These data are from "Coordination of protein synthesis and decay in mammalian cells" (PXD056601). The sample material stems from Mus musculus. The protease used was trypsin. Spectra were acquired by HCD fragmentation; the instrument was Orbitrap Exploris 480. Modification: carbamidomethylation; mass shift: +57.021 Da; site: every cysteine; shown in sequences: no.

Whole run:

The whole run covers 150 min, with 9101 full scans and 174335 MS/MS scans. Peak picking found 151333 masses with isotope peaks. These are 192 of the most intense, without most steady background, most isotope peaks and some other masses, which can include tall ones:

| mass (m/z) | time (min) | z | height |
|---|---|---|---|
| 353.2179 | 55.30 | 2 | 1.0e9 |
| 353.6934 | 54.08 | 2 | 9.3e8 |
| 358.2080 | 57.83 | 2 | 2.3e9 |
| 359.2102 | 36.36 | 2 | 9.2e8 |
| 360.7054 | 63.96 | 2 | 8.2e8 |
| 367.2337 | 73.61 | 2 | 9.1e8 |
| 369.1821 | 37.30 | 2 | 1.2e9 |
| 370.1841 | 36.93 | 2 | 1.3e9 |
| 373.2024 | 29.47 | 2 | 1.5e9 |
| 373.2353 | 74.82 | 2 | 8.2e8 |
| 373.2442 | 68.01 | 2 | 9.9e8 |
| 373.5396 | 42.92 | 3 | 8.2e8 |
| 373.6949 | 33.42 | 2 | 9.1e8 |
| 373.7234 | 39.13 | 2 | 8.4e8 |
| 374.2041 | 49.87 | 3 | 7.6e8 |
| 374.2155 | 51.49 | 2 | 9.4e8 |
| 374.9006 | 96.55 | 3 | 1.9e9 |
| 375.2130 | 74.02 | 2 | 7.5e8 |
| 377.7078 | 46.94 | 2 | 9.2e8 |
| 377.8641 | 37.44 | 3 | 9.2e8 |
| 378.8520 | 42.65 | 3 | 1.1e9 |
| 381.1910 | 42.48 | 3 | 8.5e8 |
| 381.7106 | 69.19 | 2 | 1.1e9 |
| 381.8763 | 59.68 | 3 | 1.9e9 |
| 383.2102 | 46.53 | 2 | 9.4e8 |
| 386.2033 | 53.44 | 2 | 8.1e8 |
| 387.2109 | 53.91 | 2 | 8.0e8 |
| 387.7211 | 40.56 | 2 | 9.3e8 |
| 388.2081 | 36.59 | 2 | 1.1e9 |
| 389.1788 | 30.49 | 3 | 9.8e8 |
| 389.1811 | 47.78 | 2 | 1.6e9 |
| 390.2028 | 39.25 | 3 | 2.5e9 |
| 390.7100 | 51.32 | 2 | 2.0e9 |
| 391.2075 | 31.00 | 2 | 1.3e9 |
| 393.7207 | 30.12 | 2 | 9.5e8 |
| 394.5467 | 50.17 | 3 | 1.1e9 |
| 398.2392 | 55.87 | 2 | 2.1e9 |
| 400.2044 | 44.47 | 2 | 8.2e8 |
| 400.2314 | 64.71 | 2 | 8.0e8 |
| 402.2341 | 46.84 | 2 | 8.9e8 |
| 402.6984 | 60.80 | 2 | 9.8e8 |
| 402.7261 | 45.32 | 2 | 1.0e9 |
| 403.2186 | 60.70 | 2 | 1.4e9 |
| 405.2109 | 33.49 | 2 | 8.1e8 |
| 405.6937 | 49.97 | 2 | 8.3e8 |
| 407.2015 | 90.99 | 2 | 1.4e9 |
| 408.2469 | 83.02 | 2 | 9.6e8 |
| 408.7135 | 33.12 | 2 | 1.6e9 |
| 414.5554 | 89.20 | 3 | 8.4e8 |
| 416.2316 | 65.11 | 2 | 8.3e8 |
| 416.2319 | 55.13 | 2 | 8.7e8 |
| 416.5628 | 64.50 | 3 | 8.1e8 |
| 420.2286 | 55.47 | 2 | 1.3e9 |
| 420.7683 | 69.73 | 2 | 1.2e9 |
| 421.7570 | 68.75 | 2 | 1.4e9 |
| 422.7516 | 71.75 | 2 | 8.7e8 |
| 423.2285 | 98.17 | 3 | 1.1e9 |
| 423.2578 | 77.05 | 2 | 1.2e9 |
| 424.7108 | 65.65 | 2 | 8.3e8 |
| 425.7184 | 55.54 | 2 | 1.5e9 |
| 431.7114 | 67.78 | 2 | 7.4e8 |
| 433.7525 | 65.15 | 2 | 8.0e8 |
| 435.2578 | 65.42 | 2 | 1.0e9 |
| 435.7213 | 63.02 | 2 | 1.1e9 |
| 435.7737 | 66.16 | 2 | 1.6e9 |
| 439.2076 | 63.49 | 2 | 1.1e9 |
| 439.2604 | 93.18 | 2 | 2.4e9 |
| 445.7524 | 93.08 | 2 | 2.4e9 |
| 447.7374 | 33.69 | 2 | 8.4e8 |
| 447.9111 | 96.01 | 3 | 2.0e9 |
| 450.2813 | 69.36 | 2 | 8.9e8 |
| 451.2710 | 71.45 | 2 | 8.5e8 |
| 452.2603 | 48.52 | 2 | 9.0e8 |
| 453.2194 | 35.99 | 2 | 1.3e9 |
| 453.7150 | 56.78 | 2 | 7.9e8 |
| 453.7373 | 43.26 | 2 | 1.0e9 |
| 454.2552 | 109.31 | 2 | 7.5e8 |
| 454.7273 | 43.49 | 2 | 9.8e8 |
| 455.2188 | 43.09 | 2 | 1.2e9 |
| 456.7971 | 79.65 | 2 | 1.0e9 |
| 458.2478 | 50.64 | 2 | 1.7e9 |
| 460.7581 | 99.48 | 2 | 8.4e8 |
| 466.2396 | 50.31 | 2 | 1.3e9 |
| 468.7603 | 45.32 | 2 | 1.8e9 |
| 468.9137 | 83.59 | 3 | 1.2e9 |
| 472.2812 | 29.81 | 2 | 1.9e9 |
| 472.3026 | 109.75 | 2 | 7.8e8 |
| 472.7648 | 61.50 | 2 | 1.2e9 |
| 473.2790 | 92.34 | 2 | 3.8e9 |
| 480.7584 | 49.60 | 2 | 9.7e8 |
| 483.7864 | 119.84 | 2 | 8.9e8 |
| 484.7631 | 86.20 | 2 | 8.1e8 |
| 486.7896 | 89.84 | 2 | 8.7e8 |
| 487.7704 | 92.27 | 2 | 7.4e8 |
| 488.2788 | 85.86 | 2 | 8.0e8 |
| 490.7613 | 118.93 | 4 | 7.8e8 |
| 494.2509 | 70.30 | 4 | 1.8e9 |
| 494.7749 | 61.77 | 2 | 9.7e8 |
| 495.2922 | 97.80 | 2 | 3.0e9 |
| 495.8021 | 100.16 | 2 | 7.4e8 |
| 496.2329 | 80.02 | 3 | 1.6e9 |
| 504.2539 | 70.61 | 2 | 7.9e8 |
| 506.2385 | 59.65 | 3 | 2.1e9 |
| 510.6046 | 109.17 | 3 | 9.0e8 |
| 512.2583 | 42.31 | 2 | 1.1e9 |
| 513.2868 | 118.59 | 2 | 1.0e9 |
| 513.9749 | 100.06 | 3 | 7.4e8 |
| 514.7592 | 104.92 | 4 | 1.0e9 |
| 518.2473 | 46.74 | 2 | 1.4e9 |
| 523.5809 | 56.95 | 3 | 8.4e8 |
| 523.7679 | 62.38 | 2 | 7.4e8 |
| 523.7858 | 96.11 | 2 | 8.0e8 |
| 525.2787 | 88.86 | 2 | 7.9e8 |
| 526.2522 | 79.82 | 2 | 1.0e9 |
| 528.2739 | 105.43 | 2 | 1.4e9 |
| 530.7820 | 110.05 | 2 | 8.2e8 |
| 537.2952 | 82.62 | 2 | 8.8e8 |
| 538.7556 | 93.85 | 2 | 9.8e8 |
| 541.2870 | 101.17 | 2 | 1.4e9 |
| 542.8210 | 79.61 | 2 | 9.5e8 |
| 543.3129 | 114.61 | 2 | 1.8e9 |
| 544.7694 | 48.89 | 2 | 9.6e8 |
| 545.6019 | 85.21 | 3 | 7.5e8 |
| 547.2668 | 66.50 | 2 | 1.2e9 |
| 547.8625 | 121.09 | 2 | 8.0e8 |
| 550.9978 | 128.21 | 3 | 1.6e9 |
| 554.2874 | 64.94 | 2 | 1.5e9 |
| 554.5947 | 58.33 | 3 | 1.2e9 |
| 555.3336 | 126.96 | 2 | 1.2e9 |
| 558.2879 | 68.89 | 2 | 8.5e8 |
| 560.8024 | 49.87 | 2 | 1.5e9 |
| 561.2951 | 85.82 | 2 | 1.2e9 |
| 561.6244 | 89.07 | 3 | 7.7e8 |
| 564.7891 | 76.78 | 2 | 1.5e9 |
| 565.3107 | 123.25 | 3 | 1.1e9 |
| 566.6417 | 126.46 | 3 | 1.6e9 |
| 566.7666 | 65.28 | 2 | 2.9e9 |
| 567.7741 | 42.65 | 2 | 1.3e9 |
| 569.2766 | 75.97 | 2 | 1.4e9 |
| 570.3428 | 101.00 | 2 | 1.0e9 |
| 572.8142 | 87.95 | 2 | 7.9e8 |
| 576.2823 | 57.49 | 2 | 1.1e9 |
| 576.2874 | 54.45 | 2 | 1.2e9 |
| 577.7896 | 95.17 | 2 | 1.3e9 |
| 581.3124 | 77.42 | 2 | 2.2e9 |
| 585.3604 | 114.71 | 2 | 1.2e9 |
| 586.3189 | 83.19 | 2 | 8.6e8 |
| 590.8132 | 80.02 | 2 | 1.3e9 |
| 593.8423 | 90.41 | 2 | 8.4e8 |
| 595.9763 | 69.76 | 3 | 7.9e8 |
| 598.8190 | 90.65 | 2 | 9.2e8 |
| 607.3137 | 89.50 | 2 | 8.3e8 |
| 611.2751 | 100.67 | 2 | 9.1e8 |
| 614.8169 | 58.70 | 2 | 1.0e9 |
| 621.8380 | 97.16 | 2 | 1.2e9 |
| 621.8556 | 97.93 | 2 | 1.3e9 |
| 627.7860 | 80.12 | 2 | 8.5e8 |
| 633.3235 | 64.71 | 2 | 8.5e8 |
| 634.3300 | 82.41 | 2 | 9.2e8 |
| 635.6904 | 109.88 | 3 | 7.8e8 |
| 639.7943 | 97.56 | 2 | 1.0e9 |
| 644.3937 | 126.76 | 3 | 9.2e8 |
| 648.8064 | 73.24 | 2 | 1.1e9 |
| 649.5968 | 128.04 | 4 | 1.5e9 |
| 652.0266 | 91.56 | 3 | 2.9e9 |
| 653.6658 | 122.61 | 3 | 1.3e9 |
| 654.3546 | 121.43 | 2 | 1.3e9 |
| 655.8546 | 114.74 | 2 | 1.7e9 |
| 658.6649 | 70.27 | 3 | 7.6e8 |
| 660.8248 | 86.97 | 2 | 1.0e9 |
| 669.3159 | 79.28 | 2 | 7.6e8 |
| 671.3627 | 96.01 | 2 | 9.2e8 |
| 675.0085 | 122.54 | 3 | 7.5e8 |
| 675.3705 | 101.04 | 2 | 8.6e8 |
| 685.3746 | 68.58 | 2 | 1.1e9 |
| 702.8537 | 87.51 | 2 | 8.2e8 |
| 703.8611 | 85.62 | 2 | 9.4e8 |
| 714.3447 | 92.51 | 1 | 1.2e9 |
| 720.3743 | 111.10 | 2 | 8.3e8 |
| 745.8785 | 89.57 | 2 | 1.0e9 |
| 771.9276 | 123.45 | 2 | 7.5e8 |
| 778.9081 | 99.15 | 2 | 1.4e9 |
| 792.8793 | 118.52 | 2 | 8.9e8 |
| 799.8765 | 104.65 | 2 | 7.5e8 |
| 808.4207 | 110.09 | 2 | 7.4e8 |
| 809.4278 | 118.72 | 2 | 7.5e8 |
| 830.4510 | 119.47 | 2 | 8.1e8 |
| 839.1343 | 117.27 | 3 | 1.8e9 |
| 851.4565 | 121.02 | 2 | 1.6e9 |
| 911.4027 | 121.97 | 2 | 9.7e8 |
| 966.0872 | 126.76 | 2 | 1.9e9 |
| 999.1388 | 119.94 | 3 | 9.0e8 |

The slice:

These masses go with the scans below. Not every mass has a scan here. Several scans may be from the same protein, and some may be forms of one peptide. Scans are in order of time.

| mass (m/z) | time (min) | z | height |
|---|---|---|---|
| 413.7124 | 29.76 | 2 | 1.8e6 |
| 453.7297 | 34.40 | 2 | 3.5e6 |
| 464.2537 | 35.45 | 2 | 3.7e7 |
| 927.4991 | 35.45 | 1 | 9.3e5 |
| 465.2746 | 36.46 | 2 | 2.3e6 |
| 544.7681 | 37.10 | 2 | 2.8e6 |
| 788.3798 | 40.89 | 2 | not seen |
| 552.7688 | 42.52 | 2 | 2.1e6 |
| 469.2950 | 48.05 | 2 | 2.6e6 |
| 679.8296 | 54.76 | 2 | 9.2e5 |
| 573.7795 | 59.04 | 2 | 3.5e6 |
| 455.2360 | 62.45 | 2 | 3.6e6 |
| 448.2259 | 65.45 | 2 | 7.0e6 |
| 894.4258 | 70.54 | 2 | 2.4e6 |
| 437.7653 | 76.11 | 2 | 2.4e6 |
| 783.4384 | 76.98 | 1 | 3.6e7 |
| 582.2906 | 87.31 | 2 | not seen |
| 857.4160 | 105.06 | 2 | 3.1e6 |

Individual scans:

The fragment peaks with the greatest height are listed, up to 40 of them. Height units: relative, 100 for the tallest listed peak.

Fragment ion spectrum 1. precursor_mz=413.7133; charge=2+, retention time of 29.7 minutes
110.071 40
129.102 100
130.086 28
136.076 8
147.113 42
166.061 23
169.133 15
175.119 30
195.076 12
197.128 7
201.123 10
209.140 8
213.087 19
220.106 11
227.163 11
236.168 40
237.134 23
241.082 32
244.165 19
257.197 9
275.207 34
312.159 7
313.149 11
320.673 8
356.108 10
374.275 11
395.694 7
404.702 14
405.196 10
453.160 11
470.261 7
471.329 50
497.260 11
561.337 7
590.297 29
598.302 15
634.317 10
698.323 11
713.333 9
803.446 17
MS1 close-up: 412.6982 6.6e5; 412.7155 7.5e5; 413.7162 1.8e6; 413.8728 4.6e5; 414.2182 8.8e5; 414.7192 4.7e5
Fragment assignments: {"110.071": "immonium H", "175.119": "y1", "201.123": "a2", "312.159": "b3-H2O", "404.702": "precursor-H2O²⁺", "405.196": "precursor-NH3²⁺", "497.260": "y5", "598.302": "y6", "713.333": "y7"}
Top candidate: LDTGAGHR
Confidence: 90%

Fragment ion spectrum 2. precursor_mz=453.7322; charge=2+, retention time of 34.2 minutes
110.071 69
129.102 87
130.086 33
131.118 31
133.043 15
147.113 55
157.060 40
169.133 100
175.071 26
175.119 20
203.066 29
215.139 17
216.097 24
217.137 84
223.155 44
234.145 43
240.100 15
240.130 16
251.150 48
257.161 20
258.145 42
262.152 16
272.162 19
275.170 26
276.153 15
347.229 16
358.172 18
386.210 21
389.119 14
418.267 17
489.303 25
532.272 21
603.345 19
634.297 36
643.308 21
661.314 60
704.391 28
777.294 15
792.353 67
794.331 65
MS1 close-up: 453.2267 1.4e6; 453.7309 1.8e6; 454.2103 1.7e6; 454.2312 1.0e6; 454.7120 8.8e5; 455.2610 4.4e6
Fragment assignments: {"129.102": "y1-H2O", "130.086": "y1-NH3", "147.113": "y1", "175.071": "a2", "203.066": "b2", "234.145": "y2", "272.162": "AIS internal", "347.229": "y3", "358.172": "TNAA internal", "418.267": "y4", "489.303": "y5", "603.345": "y6", "704.391": "y7"}
Top candidate: SDTNAAISK
Confidence: 90%

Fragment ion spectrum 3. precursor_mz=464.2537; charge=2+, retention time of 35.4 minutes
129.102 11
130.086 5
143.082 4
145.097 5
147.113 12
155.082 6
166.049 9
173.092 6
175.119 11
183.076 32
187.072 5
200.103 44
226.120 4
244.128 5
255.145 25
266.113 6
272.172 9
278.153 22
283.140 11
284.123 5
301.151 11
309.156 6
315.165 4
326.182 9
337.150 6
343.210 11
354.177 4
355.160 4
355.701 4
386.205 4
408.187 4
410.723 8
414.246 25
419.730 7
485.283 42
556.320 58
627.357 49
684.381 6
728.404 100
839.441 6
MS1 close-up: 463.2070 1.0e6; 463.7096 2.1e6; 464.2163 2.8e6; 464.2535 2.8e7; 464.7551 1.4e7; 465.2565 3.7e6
Fragment assignments: {"143.082": "AA internal", "145.097": "TA-CO internal", "155.082": "TA-H2O internal", "173.092": "TA internal", "175.119": "y1", "183.076": "b2-NH3", "200.103": "b2", "226.120": "TAA-H2O internal", "244.128": "TAA internal", "255.145": "y2-NH3", "272.172": "y2", "283.140": "b3-H2O", "284.123": "b3-NH3", "301.151": "b3", "315.165": "TAAA internal", "326.182": "y3-NH3", "343.210": "y3", "354.177": "b4-H2O", "355.160": "b4-NH3", "355.701": "y8-H2O²⁺", "414.246": "y4", "419.730": "y9-H2O²⁺", "485.283": "y5", "556.320": "y6", "627.357": "y7", "728.404": "y8", "839.441": "y9-NH3"}
Top candidate: AQTAAAAAPR
Confidence: 99%

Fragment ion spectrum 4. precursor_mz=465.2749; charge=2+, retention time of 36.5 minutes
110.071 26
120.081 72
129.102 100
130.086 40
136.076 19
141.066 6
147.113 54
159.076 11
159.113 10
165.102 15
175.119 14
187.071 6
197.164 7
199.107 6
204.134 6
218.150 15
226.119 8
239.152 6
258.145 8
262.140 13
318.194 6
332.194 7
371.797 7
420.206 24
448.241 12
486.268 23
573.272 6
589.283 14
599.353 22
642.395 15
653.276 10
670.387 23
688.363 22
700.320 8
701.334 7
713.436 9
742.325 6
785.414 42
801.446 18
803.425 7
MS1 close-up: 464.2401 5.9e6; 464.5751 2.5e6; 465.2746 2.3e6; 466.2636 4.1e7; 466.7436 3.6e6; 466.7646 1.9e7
Fragment assignments: {"129.102": "y1-H2O", "130.086": "y1-NH3", "147.113": "y1", "218.150": "y2", "332.194": "y3", "688.363": "y6", "801.446": "y7"}
Top candidate: KIENLNAK
Confidence: 99%

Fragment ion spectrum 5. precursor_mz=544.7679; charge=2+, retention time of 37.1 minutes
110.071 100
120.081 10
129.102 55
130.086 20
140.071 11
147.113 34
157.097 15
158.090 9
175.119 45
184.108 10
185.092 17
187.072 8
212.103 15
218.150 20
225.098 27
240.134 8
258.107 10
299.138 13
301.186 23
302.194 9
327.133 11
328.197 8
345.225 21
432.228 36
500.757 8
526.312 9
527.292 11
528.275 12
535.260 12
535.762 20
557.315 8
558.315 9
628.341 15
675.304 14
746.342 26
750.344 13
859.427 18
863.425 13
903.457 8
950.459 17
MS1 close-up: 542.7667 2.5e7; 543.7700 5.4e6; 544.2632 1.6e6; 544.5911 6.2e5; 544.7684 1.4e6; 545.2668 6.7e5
Fragment assignments: {"158.090": "y1-NH3", "175.119": "y1", "212.103": "b2-H2O", "535.762": "precursor-H2O²⁺", "675.304": "y5", "746.342": "y6", "859.427": "y7"}
Top candidate: QTIAEQENR
Confidence: 90%
Likely interfering peptide: HSLSGSSPGMK/2 at m/z 544.26, with y1 147.113, b2 225.098, y4 432.228, y8 750.344, y9 863.425, y10 950.459

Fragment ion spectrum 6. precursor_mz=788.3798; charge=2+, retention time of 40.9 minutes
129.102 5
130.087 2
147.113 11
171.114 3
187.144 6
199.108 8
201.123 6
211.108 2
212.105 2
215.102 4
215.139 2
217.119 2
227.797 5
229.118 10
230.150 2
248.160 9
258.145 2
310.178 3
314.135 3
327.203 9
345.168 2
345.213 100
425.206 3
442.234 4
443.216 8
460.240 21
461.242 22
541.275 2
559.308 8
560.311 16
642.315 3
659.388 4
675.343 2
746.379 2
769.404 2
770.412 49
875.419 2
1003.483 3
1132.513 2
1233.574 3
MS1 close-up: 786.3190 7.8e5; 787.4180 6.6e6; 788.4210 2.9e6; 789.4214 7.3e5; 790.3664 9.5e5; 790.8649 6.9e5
Fragment assignments: {"129.102": "y1-H2O", "130.087": "y1-NH3", "147.113": "y1", "187.144": "a2", "215.139": "b2", "258.145": "y2-NH3", "675.343": "y6", "746.379": "y7", "875.419": "y8", "1003.483": "y9", "1132.513": "y10", "1233.574": "y11"}
Top candidate: TLQTEQEANTQGQK
Confidence: 90%

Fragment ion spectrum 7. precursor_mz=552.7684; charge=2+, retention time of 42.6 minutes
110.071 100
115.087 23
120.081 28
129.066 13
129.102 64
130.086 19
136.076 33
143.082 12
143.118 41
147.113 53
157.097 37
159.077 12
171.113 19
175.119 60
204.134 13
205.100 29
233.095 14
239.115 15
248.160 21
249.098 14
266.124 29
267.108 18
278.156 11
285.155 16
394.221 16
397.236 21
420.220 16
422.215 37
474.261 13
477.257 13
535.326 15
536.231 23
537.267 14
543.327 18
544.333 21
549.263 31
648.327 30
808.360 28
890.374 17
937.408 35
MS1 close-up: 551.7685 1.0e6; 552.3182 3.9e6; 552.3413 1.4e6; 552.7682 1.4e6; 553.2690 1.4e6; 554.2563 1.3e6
Fragment assignments: {"110.071": "immonium H", "129.102": "y1-H2O", "130.086": "y1-NH3", "136.076": "immonium Y", "147.113": "y1", "239.115": "a2", "249.098": "b2-H2O", "267.108": "b2"}
Top candidate: HEAEITNYK
Confidence: 90%

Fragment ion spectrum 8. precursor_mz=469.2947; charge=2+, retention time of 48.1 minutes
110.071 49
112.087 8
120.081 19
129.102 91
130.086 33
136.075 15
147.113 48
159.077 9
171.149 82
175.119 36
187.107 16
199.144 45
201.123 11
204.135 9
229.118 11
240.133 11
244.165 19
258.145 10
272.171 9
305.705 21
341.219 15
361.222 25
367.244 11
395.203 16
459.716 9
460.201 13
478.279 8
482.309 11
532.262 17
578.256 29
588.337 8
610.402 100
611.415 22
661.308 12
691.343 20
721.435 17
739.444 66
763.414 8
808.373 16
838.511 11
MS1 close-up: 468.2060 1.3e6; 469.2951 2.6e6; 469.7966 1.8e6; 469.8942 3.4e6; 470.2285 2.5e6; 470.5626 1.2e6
Fragment assignments: {"112.087": "immonium R-NH3", "129.102": "y1-H2O", "130.086": "y1-NH3", "147.113": "y1", "171.149": "a2", "199.144": "b2", "201.123": "VE-CO internal", "229.118": "VE internal", "244.165": "y2", "305.705": "y5²⁺", "361.222": "y6-H2O²⁺", "367.244": "PIR internal", "610.402": "y5", "721.435": "y6-H2O", "739.444": "y6", "838.511": "y7"}
Top candidate: VVEPIRPK
Confidence: 99%

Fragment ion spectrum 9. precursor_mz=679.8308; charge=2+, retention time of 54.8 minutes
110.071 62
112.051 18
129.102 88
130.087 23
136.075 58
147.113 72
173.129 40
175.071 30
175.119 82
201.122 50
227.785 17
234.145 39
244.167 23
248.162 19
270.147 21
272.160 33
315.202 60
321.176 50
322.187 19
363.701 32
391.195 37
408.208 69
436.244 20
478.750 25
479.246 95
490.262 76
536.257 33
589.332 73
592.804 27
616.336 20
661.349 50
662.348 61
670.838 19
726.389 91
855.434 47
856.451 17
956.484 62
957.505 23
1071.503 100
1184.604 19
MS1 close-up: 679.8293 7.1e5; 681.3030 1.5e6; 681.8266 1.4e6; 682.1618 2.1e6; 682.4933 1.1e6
Fragment assignments: {"110.071": "immonium H", "173.129": "SI-CO internal", "175.071": "b2", "175.119": "y1", "201.122": "SI internal", "270.147": "b3-H2O", "363.701": "y6²⁺", "391.195": "y3", "478.750": "y8²⁺", "490.262": "y4", "536.257": "y9²⁺", "589.332": "y5", "592.804": "y10²⁺", "670.838": "precursor-H2O²⁺", "726.389": "y6", "855.434": "y7", "956.484": "y8", "1071.503": "y9", "1184.604": "y10"}
Top candidate: SSIDTEHVVSER
Confidence: 99%

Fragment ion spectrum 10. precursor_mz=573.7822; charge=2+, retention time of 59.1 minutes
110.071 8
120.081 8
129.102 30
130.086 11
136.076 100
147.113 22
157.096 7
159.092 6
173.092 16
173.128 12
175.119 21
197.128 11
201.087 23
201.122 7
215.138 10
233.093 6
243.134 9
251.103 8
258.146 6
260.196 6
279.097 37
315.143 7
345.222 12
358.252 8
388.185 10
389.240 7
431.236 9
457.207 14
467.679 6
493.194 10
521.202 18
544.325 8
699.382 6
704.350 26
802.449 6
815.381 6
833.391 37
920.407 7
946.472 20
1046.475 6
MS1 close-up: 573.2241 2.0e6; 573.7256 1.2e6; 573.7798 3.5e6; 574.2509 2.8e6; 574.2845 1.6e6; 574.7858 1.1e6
Fragment assignments: {"173.092": "a2", "175.119": "y1", "201.087": "b2", "431.236": "y3", "544.325": "y4", "704.350": "y5", "815.381": "y6-H2O", "833.391": "y6", "946.472": "y7"}
Top candidate: AEIECLQQR
Confidence: 99%

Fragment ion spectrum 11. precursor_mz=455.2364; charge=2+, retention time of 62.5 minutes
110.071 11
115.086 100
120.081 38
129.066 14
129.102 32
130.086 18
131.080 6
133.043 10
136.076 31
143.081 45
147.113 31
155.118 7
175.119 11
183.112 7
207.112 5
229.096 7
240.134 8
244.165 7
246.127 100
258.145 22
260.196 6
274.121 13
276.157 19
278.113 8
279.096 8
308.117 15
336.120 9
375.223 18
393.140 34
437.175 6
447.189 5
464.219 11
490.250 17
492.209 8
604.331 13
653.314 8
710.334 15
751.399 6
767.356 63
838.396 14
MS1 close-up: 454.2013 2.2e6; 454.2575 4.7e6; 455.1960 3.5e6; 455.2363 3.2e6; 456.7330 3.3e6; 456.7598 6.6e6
Fragment assignments: {"120.081": "immonium F", "129.102": "y1-H2O", "130.086": "y1-NH3", "131.080": "a2", "147.113": "y1", "260.196": "y2", "464.219": "b5", "604.331": "y6", "751.399": "y7"}
Top candidate: ASFGTEGLK
Confidence: 99%

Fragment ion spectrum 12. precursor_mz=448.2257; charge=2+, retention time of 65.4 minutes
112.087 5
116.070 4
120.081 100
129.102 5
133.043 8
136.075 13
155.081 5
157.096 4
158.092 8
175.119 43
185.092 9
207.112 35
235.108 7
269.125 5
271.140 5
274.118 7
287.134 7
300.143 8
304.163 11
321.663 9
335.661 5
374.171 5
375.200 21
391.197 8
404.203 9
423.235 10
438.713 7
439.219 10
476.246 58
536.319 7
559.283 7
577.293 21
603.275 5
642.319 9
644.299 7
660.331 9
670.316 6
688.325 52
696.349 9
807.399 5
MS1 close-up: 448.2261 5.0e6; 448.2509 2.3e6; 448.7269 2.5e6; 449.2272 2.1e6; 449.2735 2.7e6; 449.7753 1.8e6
Fragment assignments: {"112.087": "immonium R-NH3", "120.081": "immonium F", "133.043": "immonium C(cam)", "158.092": "y1-NH3", "175.119": "y1", "423.235": "y3", "439.219": "precursor-H2O²⁺", "536.319": "y4", "696.349": "y5"}
Top candidate: QACLTFR
Confidence: 98%

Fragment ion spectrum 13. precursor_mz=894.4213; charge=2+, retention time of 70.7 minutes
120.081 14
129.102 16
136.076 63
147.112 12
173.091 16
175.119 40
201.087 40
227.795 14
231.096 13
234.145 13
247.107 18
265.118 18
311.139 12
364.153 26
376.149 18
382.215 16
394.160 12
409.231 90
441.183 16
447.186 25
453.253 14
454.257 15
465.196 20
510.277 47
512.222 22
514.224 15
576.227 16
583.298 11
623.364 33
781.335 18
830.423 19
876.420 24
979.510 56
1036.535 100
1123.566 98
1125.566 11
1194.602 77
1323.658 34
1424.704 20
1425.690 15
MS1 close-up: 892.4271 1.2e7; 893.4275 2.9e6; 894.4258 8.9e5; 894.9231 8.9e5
Fragment assignments: {"136.076": "immonium Y", "173.091": "a2", "175.119": "y1", "201.087": "b2", "231.096": "TE internal", "247.107": "YT-H2O internal", "265.118": "YT internal", "364.153": "b3", "376.149": "EYT-H2O internal", "394.160": "EYT internal", "409.231": "y3", "447.186": "b4-H2O", "465.196": "b4", "510.277": "y4", "576.227": "b5-H2O", "623.364": "y5", "979.510": "y8", "1036.535": "y9", "1123.566": "y10", "1194.602": "y11", "1323.658": "y12", "1424.704": "y13"}
Top candidate: AEYTEASGPCVLTPHR
Confidence: 99%

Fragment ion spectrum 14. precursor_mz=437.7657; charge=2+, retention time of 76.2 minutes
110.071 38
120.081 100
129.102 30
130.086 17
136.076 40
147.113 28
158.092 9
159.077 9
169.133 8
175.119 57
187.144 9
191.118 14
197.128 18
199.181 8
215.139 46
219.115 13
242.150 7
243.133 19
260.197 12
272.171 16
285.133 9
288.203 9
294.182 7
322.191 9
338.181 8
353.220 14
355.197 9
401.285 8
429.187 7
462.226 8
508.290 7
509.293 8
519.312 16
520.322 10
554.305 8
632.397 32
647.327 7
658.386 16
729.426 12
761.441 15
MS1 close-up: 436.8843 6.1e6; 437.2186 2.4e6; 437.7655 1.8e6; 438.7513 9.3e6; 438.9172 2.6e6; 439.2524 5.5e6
Fragment assignments: {"129.102": "y1-H2O", "130.086": "y1-NH3", "147.113": "y1", "215.139": "a2", "243.133": "b2", "260.197": "y2", "519.312": "y5", "632.397": "y6", "761.441": "y7"}
Top candidate: LELGTTLK
Confidence: 99%

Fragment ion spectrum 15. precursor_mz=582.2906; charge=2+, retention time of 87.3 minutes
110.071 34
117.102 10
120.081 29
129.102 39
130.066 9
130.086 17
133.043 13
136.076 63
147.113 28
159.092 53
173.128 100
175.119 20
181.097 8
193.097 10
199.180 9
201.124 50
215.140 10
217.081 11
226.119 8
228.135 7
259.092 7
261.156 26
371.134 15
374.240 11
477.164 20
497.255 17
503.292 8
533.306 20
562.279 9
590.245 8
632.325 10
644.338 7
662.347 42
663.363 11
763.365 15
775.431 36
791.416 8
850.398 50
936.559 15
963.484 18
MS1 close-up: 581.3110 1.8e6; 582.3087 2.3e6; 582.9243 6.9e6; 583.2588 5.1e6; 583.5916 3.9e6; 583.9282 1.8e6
Fragment assignments: {"159.092": "immonium W", "175.119": "y1", "371.134": "b3-H2O", "533.306": "y5", "644.338": "y6-H2O", "662.347": "y6", "775.431": "y7"}
Top candidate: DSWLETSAVR
Confidence: 90%

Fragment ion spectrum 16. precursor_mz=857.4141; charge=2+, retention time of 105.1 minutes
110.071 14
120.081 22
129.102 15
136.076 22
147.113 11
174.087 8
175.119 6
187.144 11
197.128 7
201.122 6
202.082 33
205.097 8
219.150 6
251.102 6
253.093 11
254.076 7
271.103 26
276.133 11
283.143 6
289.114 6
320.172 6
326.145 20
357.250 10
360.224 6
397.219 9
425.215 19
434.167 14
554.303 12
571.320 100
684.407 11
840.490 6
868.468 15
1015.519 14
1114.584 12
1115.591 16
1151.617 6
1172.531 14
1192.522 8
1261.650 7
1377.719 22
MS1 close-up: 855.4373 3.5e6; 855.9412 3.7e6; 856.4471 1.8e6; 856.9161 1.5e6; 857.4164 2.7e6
Fragment assignments: {"120.081": "immonium F", "129.102": "y1-H2O", "136.076": "immonium Y", "147.113": "y1", "187.144": "a2", "197.128": "b2-H2O", "357.250": "y3", "425.215": "b4-H2O", "1172.531": "y9"}
Top candidate: TLNNVFDECYTPLK
Confidence: 60%

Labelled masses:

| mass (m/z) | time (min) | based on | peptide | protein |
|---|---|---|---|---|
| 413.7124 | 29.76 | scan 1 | LDTGAGHR | Ado |
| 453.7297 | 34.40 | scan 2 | SDTNAAISK | Akap9 |
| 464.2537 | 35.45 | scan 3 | AQTAAAAAPR | Sdhb |
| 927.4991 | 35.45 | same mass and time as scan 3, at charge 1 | AQTAAAAAPR | Sdhb |
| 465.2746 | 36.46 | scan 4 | KIENLNAK | Akap9 |
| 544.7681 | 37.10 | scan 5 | QTIAEQENR | Akap9 |
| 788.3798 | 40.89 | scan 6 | TLQTEQEANTQGQK | Akap9 |
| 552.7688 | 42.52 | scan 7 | HEAEITNYK | Akap9 |
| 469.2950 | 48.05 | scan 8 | VVEPIRPK | Ado |
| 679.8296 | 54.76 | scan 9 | SSIDTEHVVSER | Akap9 |
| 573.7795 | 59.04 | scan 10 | AEIECLQQR | Akap9 |
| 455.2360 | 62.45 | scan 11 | ASFGTEGLK | Akap9 |
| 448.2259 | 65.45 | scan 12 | QACLTFR | Ado |
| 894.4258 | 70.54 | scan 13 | AEYTEASGPCVLTPHR | Ado |
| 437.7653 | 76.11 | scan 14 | LELGTTLK | Akap9 |
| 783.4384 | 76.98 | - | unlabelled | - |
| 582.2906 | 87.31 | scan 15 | DSWLETSAVR | Akap9 |
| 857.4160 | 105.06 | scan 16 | TLNNVFDECYTPLK (uncertain) | Akap9, if the peptide is right |

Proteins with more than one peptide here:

- Scans 1, 8, 12 and 13: 4 peptides of 2-aminoethanethiol dioxygenase (Ado, Q6PDY2). These scans cover residues 16-22, 124-131, 160-175 and 211-218 of its 256 residues.
- Scans 2, 4, 5, 6, 7, 9, 10, 11, 14 and 15: 10 peptides of A-kinase anchor protein 9 (Akap9, Q70FJ1). These scans cover residues 169-177, 294-301, 390-399, 456-464, 528-536, 568-576, 1325-1333, 1602-1613, 3064-3071 and 3281-3294 of its 3797 residues. Scan 16 may belong here too.